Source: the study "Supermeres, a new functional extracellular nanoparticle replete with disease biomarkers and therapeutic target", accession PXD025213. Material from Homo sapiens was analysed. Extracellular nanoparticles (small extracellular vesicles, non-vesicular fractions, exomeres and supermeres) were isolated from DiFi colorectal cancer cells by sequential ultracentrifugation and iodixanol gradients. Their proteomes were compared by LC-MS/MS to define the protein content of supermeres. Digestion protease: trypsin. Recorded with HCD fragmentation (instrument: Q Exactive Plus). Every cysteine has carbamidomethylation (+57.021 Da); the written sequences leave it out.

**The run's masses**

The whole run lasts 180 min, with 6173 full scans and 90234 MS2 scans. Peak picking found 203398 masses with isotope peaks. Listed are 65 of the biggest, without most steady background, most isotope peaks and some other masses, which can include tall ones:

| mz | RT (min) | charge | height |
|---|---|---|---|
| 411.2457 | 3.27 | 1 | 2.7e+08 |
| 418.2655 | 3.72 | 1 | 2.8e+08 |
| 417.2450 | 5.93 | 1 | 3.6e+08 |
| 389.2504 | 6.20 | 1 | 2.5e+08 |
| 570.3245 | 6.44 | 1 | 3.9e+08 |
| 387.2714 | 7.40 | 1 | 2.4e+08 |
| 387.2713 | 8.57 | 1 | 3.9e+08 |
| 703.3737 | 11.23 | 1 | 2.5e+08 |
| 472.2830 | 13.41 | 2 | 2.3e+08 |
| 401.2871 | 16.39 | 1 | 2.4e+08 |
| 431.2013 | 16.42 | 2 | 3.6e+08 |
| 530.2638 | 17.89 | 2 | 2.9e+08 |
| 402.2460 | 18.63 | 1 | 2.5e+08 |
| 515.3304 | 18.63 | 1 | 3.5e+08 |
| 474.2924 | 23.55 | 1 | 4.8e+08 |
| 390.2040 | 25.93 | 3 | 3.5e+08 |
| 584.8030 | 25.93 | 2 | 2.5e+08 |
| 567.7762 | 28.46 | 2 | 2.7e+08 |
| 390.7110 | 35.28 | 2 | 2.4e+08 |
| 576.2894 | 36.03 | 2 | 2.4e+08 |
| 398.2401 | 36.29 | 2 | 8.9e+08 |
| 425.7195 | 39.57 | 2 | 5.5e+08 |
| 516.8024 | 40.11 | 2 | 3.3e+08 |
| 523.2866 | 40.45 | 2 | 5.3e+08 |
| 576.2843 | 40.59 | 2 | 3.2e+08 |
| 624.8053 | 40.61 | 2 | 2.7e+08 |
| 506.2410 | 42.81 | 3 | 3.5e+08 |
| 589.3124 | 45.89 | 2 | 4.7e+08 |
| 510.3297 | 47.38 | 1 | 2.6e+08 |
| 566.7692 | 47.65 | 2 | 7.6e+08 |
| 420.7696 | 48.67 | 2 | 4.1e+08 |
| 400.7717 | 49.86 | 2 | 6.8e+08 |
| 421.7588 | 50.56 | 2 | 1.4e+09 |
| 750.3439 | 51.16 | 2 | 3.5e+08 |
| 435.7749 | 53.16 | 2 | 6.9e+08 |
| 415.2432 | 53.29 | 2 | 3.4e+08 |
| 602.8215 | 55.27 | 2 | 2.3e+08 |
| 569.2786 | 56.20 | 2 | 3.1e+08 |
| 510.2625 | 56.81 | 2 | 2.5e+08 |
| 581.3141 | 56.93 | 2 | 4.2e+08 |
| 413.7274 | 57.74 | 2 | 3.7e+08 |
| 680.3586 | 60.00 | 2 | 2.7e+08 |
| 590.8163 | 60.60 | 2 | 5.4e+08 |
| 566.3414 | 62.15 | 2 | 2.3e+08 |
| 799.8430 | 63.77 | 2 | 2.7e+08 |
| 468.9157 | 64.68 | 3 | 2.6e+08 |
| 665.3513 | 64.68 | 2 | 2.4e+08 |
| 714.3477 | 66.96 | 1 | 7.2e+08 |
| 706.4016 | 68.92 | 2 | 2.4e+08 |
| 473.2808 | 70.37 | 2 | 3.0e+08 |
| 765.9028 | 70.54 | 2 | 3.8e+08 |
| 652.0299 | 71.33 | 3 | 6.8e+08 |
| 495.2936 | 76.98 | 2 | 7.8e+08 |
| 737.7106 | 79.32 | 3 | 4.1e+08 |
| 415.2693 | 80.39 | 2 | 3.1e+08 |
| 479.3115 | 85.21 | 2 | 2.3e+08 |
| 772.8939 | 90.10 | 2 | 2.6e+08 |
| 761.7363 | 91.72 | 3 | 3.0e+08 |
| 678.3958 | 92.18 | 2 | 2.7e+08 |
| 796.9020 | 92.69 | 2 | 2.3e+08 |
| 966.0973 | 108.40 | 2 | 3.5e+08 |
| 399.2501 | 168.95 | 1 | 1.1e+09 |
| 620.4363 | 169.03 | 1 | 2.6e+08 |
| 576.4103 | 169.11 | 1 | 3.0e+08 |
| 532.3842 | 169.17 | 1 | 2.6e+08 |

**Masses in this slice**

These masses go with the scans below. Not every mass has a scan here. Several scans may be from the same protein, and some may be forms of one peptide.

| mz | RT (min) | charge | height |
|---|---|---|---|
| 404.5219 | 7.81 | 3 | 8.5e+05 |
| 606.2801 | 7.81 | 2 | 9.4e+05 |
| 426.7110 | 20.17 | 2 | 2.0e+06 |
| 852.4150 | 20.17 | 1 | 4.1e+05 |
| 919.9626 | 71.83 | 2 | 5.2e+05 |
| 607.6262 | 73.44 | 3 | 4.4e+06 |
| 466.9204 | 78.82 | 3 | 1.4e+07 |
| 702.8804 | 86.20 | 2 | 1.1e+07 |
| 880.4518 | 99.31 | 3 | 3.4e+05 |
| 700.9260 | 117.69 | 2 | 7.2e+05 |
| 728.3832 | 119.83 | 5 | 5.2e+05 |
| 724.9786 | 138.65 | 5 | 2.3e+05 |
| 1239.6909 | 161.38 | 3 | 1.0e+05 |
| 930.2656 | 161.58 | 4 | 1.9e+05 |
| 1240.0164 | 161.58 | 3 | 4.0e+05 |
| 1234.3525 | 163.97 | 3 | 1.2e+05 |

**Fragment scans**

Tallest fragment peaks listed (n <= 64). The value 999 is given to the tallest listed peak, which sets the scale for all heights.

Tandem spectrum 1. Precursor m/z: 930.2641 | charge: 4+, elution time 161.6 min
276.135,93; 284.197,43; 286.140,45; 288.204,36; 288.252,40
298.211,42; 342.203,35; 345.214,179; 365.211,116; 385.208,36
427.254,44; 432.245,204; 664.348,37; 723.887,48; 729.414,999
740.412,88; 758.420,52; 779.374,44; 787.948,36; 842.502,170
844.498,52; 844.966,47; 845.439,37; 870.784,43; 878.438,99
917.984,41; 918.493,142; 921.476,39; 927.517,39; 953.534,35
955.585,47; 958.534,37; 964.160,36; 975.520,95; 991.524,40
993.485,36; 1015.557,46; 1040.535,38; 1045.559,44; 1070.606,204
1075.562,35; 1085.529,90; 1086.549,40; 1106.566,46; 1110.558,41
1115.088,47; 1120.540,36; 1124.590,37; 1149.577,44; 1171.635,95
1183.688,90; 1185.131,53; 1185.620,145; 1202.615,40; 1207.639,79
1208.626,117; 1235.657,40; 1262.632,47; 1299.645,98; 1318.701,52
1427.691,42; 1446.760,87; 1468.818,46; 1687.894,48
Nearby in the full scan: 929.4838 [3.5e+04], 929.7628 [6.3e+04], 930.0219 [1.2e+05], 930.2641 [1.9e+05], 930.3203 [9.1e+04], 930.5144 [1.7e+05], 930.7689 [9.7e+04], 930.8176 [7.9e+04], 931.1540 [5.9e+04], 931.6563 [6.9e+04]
Top candidate: AILEGTKPM[Oxidation]TLFQIQFLN[Deamidated]SVGDLLDLIPSLSPTK selected as M+1
ID confidence: 0.75
Next best: AILEGTKPM[Oxidation]TLFQIQFLNSVGDLLDLIPSLSPTK selected as M+2 0.10
A deamidated peptide is hard to tell from a heavier isotope of the unmodified one.
Source protein: Phospholipase B-like 1 (PLBD1, Q6P4A8)
Interpreted peaks (best match): 276.135: internal-FQ, 286.140: internal-GDL, 298.211: b3, 342.203: internal-DLL, 345.214: y3, 365.211: y7(2+), 385.208: internal-VGDL, 427.254: b4, 432.245: y4, 723.887: b13(2+), 729.414: y7, 842.502: y8, 917.984: b16(2+), 918.493: b16(2+) 13C, 955.585: y9, 1015.557: y19(2+), 1040.535: b10-18, 1070.606: y10, 1075.562: b19(2+), 1171.635: b11, 1183.688: y11, 1202.615: b22-17(2+), 1318.701: b12, 1446.760: b13, 1468.818: y14, 1687.894: b15

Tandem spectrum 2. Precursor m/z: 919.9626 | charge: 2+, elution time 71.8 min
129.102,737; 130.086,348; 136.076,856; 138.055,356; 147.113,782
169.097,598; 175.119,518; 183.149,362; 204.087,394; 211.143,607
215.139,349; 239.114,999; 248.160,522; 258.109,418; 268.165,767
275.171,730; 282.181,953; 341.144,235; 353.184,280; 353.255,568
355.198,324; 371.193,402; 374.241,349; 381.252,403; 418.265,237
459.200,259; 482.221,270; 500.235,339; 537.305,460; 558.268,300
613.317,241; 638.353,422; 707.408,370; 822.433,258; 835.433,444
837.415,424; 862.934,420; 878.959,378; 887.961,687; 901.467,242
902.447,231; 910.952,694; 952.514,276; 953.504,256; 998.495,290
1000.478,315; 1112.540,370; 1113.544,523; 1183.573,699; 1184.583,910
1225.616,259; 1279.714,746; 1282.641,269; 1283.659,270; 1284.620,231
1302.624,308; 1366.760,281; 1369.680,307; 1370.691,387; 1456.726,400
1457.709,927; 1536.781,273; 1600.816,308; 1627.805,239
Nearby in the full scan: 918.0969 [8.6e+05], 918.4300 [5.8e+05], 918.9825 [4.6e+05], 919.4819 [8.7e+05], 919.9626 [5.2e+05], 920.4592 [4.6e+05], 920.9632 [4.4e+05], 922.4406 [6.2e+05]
Top candidate: HTGYVM[Oxidation]AQIDGLYVGAK
ID confidence: 0.99
Source protein: Phospholipase B-like 1 (PLBD1, Q6P4A8)
Interpreted peaks: 129.102: y1-18, 130.086: y1-17, 136.076: imm(Y), 147.113: y1, 239.114: b2, 275.171: y3, 374.241: y4, 459.200: b4, 500.235: b9-18(2+), 537.305: y5, 558.268: b5, 707.408: y7, 822.433: y8, 887.961: precursor-64(2+), 910.952: precursor-18(2+), 1302.624: b12, 1600.816: y15

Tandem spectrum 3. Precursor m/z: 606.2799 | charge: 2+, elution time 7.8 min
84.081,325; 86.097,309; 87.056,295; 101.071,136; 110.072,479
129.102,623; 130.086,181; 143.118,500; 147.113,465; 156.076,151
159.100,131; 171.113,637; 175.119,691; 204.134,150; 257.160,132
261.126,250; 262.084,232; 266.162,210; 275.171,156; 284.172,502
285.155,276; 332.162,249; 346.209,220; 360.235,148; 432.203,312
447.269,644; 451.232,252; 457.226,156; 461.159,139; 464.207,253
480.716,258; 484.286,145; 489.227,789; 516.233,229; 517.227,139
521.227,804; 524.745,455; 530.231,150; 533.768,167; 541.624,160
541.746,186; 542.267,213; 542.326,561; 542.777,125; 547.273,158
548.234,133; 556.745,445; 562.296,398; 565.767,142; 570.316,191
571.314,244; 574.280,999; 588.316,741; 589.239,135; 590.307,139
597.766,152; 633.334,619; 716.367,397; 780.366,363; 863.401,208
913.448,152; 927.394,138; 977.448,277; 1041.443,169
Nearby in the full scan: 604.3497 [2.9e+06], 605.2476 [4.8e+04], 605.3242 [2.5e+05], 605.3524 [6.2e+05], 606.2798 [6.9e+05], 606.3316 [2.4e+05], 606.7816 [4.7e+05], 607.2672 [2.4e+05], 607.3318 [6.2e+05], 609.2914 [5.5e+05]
Top candidate: VANM[Oxidation]M[Oxidation]ADSGKR
ID confidence: 0.99
Source protein: Phospholipase B-like 1 (PLBD1, Q6P4A8)
Interpreted peaks: 84.081: imm(K-17), 87.056: imm(N), 143.118: a2, 171.113: b2, 175.119: y1, 257.160: a3, 285.155: b3, 360.235: y3, 432.203: y8-64(2+), 447.269: y4, 464.207: y8(2+), 489.227: y9-64(2+), 521.227: y9(2+), 524.745: y10-64(2+), 548.234: y10-17(2+), 556.745: y10(2+), 562.296: y5, 574.280: precursor-64(2+), 597.766: precursor-17(2+), 633.334: y6, 716.367: y7-64, 780.366: y7, 863.401: y8-64, 927.394: y8, 977.448: y9-64, 1041.443: y9

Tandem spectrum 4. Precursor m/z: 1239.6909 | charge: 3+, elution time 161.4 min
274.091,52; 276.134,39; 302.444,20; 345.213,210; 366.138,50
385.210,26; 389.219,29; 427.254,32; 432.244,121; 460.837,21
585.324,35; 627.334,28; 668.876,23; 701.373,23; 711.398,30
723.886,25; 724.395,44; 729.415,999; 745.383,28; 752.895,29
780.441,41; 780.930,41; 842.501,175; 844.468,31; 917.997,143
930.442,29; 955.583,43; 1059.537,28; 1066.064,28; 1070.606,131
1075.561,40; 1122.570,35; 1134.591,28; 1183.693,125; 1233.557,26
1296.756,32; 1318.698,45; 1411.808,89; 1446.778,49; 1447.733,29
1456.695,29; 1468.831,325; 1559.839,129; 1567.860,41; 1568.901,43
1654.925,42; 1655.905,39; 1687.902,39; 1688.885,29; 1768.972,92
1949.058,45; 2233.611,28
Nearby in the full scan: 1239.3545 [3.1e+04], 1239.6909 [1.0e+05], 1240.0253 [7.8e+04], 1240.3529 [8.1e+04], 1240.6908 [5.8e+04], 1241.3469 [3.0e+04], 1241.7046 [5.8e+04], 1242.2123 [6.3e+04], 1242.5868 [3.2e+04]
Top candidate: AILEGTKPM[Oxidation]TLFQIQFLNSVGDLLDLIPSLSPTK selected as M+1
ID confidence: 0.90
Source protein: Phospholipase B-like 1 (PLBD1, Q6P4A8)
Interpreted peaks: 276.134: internal-FQ, 345.213: y3, 385.210: internal-VGDL, 389.219: internal-LFQ, 427.254: b4, 432.244: y4, 585.324: b6, 711.398: y7-18, 723.886: b13(2+), 729.415: y7, 780.441: b14(2+), 842.501: y8, 844.468: b15(2+), 917.997: b16(2+), 955.583: y9, 1066.064: b19-18(2+), 1070.606: y10, 1183.693: y11, 1296.756: y12, 1318.698: b12, 1411.808: y13, 1446.778: b13, 1468.831: y14, 1559.839: b14, 1654.925: y16, 1687.902: b15, 1768.972: y17

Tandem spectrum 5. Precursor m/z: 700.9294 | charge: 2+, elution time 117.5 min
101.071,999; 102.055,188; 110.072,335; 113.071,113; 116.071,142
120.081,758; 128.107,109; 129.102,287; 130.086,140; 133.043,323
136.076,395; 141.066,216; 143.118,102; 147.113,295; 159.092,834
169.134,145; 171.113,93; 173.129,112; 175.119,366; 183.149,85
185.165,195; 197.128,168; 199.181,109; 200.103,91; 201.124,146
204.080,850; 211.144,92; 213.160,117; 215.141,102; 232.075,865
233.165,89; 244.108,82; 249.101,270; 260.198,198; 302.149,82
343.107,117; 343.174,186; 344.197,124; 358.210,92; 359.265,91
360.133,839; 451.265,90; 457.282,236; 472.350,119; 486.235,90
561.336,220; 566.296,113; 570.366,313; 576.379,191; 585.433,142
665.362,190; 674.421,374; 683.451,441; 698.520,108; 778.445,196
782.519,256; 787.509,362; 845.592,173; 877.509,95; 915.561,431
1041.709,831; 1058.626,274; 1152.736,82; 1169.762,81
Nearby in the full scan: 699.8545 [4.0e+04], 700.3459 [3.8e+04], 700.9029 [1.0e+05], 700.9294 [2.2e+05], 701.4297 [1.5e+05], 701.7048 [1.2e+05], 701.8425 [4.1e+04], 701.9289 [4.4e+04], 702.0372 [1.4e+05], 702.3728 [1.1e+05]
Top candidate: CAQPVFLLLVIK
ID confidence: 0.90
Source protein: N-acetyllactosaminide beta-1,3-N-acetylglucosaminyltransferase 3 (B3GNT3, Q9Y2A9)
Interpreted peaks: 101.071: imm(Q), 120.081: imm(F), 129.102: y1-18, 130.086: y1-17, 133.043: a1, 147.113: y1, 204.080: a2, 232.075: b2, 260.198: y2, 343.107: b3-17, 344.197: internal-PVF, 359.265: y3, 360.133: b3, 457.282: internal-PVFL, 472.350: y4, 570.366: internal-PVFLL, 585.433: y5, 683.451: internal-PVFLLL, 698.520: y6, 845.592: y7, 1041.709: y9, 1152.736: y10-17, 1169.762: y10
Looks chimeric with: QSTTHLADGPFAVLVDYIR, charge 3, m/z 701.71; its peaks: 175.119: y1, 451.265: y3, 566.296: y4, 665.362: y5, 778.445: y6, 877.509: y7

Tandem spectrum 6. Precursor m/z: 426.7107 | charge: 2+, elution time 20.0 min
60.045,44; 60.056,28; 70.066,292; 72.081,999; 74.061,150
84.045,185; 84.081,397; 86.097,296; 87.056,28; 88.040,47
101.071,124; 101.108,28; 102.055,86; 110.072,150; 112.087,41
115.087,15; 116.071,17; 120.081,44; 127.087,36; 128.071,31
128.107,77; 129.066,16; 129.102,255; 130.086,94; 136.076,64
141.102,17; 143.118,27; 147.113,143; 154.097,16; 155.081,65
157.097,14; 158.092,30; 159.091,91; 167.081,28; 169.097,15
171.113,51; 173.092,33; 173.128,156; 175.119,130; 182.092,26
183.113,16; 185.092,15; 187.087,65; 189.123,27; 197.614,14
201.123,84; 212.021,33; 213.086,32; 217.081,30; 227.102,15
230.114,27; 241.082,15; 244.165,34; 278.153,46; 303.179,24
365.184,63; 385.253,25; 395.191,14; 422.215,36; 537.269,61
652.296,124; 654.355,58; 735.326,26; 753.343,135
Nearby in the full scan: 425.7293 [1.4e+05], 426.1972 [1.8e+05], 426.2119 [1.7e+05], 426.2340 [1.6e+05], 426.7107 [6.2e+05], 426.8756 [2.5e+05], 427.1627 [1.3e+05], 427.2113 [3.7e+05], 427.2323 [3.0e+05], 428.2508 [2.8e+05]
Top candidate: VTDTASMK
ID confidence: 0.99
Source protein: Phospholipase B-like 1 (PLBD1, Q6P4A8)
Interpreted peaks: 60.045: imm(S), 72.081: imm(V), 74.061: imm(T), 84.081: imm(K-17), 88.040: imm(D), 101.108: imm(K), 129.102: y1-18, 130.086: y1-17, 147.113: y1, 173.128: a2, 183.113: b2-18, 201.123: b2, 278.153: y2, 365.184: y3, 537.269: y5, 652.296: y6, 735.326: y7-18, 753.343: y7

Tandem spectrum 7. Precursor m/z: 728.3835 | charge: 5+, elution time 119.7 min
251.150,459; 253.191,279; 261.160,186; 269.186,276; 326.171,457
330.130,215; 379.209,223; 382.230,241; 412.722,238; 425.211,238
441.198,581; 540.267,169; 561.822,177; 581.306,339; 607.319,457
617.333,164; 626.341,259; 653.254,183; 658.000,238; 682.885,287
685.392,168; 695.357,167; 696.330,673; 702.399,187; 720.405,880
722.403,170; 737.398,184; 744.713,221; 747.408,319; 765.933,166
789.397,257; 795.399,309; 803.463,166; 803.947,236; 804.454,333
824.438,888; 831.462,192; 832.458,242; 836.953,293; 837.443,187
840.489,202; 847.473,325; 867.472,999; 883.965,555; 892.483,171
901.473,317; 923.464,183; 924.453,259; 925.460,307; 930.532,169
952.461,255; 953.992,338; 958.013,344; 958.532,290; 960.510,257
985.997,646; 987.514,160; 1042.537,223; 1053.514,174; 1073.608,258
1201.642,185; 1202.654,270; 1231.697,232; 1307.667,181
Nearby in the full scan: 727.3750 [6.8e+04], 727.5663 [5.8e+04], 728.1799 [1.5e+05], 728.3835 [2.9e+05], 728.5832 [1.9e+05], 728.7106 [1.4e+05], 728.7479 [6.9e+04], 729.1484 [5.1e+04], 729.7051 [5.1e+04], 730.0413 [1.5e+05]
Top candidate: AAHVLDIFPIDDVFLGM[Oxidation]CLELEGLKPASHSGIR selected as M+1
ID confidence: 0.90
Source protein: N-acetyllactosaminide beta-1,3-N-acetylglucosaminyltransferase 3 (B3GNT3, Q9Y2A9)
Interpreted peaks: 326.171: internal-PID, 330.130: internal-DDV, 379.209: b4, 412.722: y8(2+), 441.198: internal-PIDD, 540.267: internal-PIDDV, 561.822: y11(2+), 607.319: b6, 617.333: y12-18(2+), 626.341: y12(2+), 682.885: y13(2+), 695.357: y19(3+), 702.399: b7-18, 720.405: b7, 747.408: y14(2+), 803.947: y15(2+), 804.454: y15(2+) 13C, 824.438: y8, 867.472: b8, 883.965: y16(2+), 953.992: y18-64(2+), 985.997: y18(2+), 1042.537: y19(2+), 1307.667: b12

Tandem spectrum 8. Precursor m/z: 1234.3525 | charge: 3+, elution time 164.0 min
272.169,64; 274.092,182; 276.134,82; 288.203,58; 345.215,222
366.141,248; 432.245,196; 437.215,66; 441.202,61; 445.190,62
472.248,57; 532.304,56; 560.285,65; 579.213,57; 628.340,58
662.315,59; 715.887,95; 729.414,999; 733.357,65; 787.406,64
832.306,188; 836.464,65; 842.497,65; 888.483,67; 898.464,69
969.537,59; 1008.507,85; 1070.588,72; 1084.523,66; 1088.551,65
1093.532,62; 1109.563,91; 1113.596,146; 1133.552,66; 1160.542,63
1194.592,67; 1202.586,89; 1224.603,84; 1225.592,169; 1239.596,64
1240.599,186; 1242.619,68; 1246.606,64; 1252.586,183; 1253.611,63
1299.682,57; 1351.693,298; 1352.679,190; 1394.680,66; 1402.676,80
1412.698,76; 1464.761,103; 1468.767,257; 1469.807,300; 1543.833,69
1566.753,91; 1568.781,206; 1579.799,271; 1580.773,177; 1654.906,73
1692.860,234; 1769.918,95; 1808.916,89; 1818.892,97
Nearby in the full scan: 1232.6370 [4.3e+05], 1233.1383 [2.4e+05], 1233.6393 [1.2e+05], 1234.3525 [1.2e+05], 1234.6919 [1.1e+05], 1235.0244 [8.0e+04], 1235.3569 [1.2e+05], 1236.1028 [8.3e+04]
Top candidate: AILEGTKPMTLFQIQFLNSVGDLLDLIPSLSPTK selected as M+1
ID confidence: 0.45
Next best: AILEGTKPMTLFQIQFLN[Deamidated]SVGDLLDLIPSLSPTK 0.15
A deamidated peptide is hard to tell from a heavier isotope of the unmodified one.
Source protein: Phospholipase B-like 1 (PLBD1, Q6P4A8), if the peptide is right
Interpreted peaks (best match): 345.215: y3, 432.245: y4, 715.887: b13(2+), 729.414: y7, 836.464: b15(2+), 842.497: y8, 1070.588: y20-17(2+), 1543.833: b14, 1654.906: y16

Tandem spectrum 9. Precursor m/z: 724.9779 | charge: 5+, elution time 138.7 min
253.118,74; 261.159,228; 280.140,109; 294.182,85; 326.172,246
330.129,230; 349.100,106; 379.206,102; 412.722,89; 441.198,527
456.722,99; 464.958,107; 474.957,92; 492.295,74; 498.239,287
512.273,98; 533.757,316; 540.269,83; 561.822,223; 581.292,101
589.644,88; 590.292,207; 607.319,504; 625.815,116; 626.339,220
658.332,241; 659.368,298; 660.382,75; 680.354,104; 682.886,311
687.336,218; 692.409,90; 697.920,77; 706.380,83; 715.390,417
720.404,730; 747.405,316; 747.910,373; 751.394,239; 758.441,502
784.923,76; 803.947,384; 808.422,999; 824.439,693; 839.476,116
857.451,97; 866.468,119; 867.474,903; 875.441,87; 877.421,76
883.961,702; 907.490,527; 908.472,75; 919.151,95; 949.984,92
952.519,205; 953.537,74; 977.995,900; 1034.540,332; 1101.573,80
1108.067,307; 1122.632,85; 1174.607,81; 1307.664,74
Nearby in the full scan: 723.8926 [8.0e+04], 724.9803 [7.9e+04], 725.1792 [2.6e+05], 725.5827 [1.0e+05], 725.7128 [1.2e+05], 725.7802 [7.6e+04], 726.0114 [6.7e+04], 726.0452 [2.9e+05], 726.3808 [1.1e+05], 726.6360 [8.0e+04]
Top candidate: AAHVLDIFPIDDVFLGMCLELEGLKPASHSGIR
ID confidence: 0.99
Source protein: N-acetyllactosaminide beta-1,3-N-acetylglucosaminyltransferase 3 (B3GNT3, Q9Y2A9)
Interpreted peaks: 261.159: internal-IF, 280.140: b3, 326.172: internal-PID, 330.129: internal-DDV, 349.100: internal-GMC, 379.206: b4, 412.722: y8(2+), 441.198: internal-PIDD, 492.295: b5, 540.269: internal-PIDDV, 561.822: y11(2+), 589.644: y16(3+), 607.319: b6, 626.339: y12(2+), 682.886: y13(2+), 687.336: internal-PIDDVF, 692.409: a7, 720.404: b7, 747.405: y14(2+), 747.910: y14(2+) 13C, 803.947: y15(2+), 824.439: y8, 839.476: a8, 867.474: b8, 875.441: y16-17(2+), 883.961: y16(2+), 952.519: y9, 977.995: y18(2+), 1034.540: y19(2+), 1108.067: y20(2+), 1122.632: y11, 1307.664: b12

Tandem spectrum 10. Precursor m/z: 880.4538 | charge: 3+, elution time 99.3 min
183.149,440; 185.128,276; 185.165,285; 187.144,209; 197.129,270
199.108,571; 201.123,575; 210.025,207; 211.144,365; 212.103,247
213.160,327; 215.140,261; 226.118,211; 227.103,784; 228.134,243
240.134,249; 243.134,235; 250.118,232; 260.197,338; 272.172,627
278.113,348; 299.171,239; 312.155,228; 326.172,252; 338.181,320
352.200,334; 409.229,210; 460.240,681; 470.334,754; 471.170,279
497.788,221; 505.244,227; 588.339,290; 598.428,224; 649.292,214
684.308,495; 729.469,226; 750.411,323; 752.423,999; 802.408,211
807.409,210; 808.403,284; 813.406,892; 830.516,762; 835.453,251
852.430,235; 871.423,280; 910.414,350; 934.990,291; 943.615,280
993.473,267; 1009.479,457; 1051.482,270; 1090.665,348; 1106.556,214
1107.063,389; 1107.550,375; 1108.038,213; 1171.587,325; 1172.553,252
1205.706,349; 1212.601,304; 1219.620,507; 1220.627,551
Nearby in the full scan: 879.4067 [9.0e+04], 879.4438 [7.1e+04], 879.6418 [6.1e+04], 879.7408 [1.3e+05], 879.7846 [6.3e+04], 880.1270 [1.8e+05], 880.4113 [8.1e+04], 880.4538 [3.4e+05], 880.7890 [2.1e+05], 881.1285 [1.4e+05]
Top candidate: TLHQGM[Oxidation]PEVYNFDFITMKPILK selected as M+1
ID confidence: 0.90
Next best: TLHQGM[Oxidation]PEVYN[Deamidated]FDFITMKPILK 0.05
A deamidated peptide is hard to tell from a heavier isotope of the unmodified one.
Source protein: Phospholipase B-like 1 (PLBD1, Q6P4A8)
Interpreted peaks (best match): 187.144: y3(2+), 197.129: b2-18, 215.140: b2, 260.197: y2, 326.172: internal-PEV, 352.200: b3, 470.334: y4, 505.244: b9(2+), 598.428: y5, 684.308: b6, 729.469: y6, 830.516: y7, 910.414: b8, 943.615: y8, 1009.479: b9, 1090.665: y9, 1172.553: b10, 1205.706: y10, 1212.601: y20(2+)

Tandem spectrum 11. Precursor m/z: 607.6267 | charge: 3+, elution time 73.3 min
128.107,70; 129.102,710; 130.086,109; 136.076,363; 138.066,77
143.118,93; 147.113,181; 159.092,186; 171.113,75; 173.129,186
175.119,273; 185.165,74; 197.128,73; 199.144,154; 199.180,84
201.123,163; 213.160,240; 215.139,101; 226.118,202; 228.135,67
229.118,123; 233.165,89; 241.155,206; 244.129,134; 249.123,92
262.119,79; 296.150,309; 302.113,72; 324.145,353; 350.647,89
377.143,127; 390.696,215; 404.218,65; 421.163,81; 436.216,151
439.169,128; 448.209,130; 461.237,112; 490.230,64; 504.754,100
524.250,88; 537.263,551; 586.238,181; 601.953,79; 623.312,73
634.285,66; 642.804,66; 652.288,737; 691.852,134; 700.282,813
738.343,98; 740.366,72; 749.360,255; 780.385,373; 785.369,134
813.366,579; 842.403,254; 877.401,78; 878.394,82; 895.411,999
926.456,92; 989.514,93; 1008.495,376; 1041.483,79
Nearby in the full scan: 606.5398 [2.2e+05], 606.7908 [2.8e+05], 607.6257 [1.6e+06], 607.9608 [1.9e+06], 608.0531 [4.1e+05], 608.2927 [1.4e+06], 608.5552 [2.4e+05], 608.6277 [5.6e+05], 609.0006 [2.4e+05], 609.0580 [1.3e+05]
Top candidate: none found

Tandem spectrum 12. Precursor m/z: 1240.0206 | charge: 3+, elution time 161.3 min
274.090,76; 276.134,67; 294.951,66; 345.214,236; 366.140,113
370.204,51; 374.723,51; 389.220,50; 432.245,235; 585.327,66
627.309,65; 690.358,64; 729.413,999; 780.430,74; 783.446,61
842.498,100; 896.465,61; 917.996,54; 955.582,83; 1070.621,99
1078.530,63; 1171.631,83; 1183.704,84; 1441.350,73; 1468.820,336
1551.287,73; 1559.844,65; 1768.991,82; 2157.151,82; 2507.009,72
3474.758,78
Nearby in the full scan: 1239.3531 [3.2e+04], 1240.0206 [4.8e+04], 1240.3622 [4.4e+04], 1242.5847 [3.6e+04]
Top candidate: AILEGTKPM[Oxidation]TLFQIQFLNSVGDLLDLIPSLSPTK selected as M+2
ID confidence: 0.80
Next best: AILEGTKPM[Oxidation]TLFQIQFLN[Deamidated]SVGDLLDLIPSLSPTK selected as M+1 0.10
A deamidated peptide is hard to tell from a heavier isotope of the unmodified one.
Source protein: Phospholipase B-like 1 (PLBD1, Q6P4A8)
Interpreted peaks (best match): 276.134: internal-FQ, 345.214: y3, 389.220: internal-LFQ, 432.245: y4, 585.327: b6, 729.413: y7, 780.430: b14(2+), 842.498: y8, 917.996: b16(2+), 955.582: y9, 1070.621: y10, 1171.631: b11, 1183.704: y11, 1468.820: y14, 1559.844: b14, 1768.991: y17, 2157.151: y20

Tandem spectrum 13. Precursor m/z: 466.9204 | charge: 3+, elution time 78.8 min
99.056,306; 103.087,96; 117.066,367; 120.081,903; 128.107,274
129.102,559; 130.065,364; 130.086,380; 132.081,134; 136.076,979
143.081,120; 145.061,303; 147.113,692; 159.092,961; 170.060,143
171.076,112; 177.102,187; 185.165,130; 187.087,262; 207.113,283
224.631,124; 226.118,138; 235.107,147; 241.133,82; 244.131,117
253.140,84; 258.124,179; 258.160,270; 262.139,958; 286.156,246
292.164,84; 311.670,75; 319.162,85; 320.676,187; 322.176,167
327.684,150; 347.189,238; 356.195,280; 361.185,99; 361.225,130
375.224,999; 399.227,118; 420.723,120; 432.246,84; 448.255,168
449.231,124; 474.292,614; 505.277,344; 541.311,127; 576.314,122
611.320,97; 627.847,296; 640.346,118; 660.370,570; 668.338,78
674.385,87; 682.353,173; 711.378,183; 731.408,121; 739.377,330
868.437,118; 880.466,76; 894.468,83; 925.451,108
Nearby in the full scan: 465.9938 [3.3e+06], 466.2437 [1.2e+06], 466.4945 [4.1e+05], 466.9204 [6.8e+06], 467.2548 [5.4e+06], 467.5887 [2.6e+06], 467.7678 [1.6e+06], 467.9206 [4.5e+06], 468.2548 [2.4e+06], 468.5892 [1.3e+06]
Top candidate: no peptide assigned

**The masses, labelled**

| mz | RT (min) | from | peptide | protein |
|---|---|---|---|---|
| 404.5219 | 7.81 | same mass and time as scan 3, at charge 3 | VANM[Oxidation]M[Oxidation]ADSGKR | PLBD1 |
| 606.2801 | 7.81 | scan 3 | VANM[Oxidation]M[Oxidation]ADSGKR | PLBD1 |
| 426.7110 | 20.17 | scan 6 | VTDTASMK | PLBD1 |
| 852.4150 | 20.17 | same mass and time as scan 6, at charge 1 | VTDTASMK | PLBD1 |
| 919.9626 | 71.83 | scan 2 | HTGYVM[Oxidation]AQIDGLYVGAK | PLBD1 |
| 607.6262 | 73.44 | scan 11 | unknown | - |
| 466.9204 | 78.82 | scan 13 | unknown | - |
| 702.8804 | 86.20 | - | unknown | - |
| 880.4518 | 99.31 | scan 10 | TLHQGM[Oxidation]PEVYNFDFITMKPILK selected as M+1 | PLBD1 |
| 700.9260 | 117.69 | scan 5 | CAQPVFLLLVIK | B3GNT3 |
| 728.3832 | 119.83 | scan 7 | AAHVLDIFPIDDVFLGM[Oxidation]CLELEGLKPASHSGIR selected as M+1 | B3GNT3 |
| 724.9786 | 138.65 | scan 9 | AAHVLDIFPIDDVFLGMCLELEGLKPASHSGIR | B3GNT3 |
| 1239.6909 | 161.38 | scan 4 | AILEGTKPM[Oxidation]TLFQIQFLNSVGDLLDLIPSLSPTK selected as M+1 | PLBD1 |
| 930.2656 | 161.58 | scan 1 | AILEGTKPM[Oxidation]TLFQIQFLN[Deamidated]SVGDLLDLIPSLSPTK selected as M+1 (uncertain) | PLBD1 |
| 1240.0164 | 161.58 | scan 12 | AILEGTKPM[Oxidation]TLFQIQFLNSVGDLLDLIPSLSPTK selected as M+2 (uncertain) | PLBD1 |
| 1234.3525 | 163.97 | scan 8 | AILEGTKPMTLFQIQFLNSVGDLLDLIPSLSPTK selected as M+1 (only a guess) | PLBD1, if the peptide is right |

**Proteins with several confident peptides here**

- Scans 1, 2, 3, 4, 6, 10 and 12: 5 peptides of Phospholipase B-like 1 (PLBD1, Q6P4A8). These scans cover residues 161-177, 180-213, 328-338, 444-451 and 528-549 of its 553 residues. Scan 8 may belong here too.
- Scans 5, 7 and 9: 2 peptides of N-acetyllactosaminide beta-1,3-N-acetylglucosaminyltransferase 3 (B3GNT3, Q9Y2A9). These scans cover residues 103-114 and 286-318 of its 372 residues.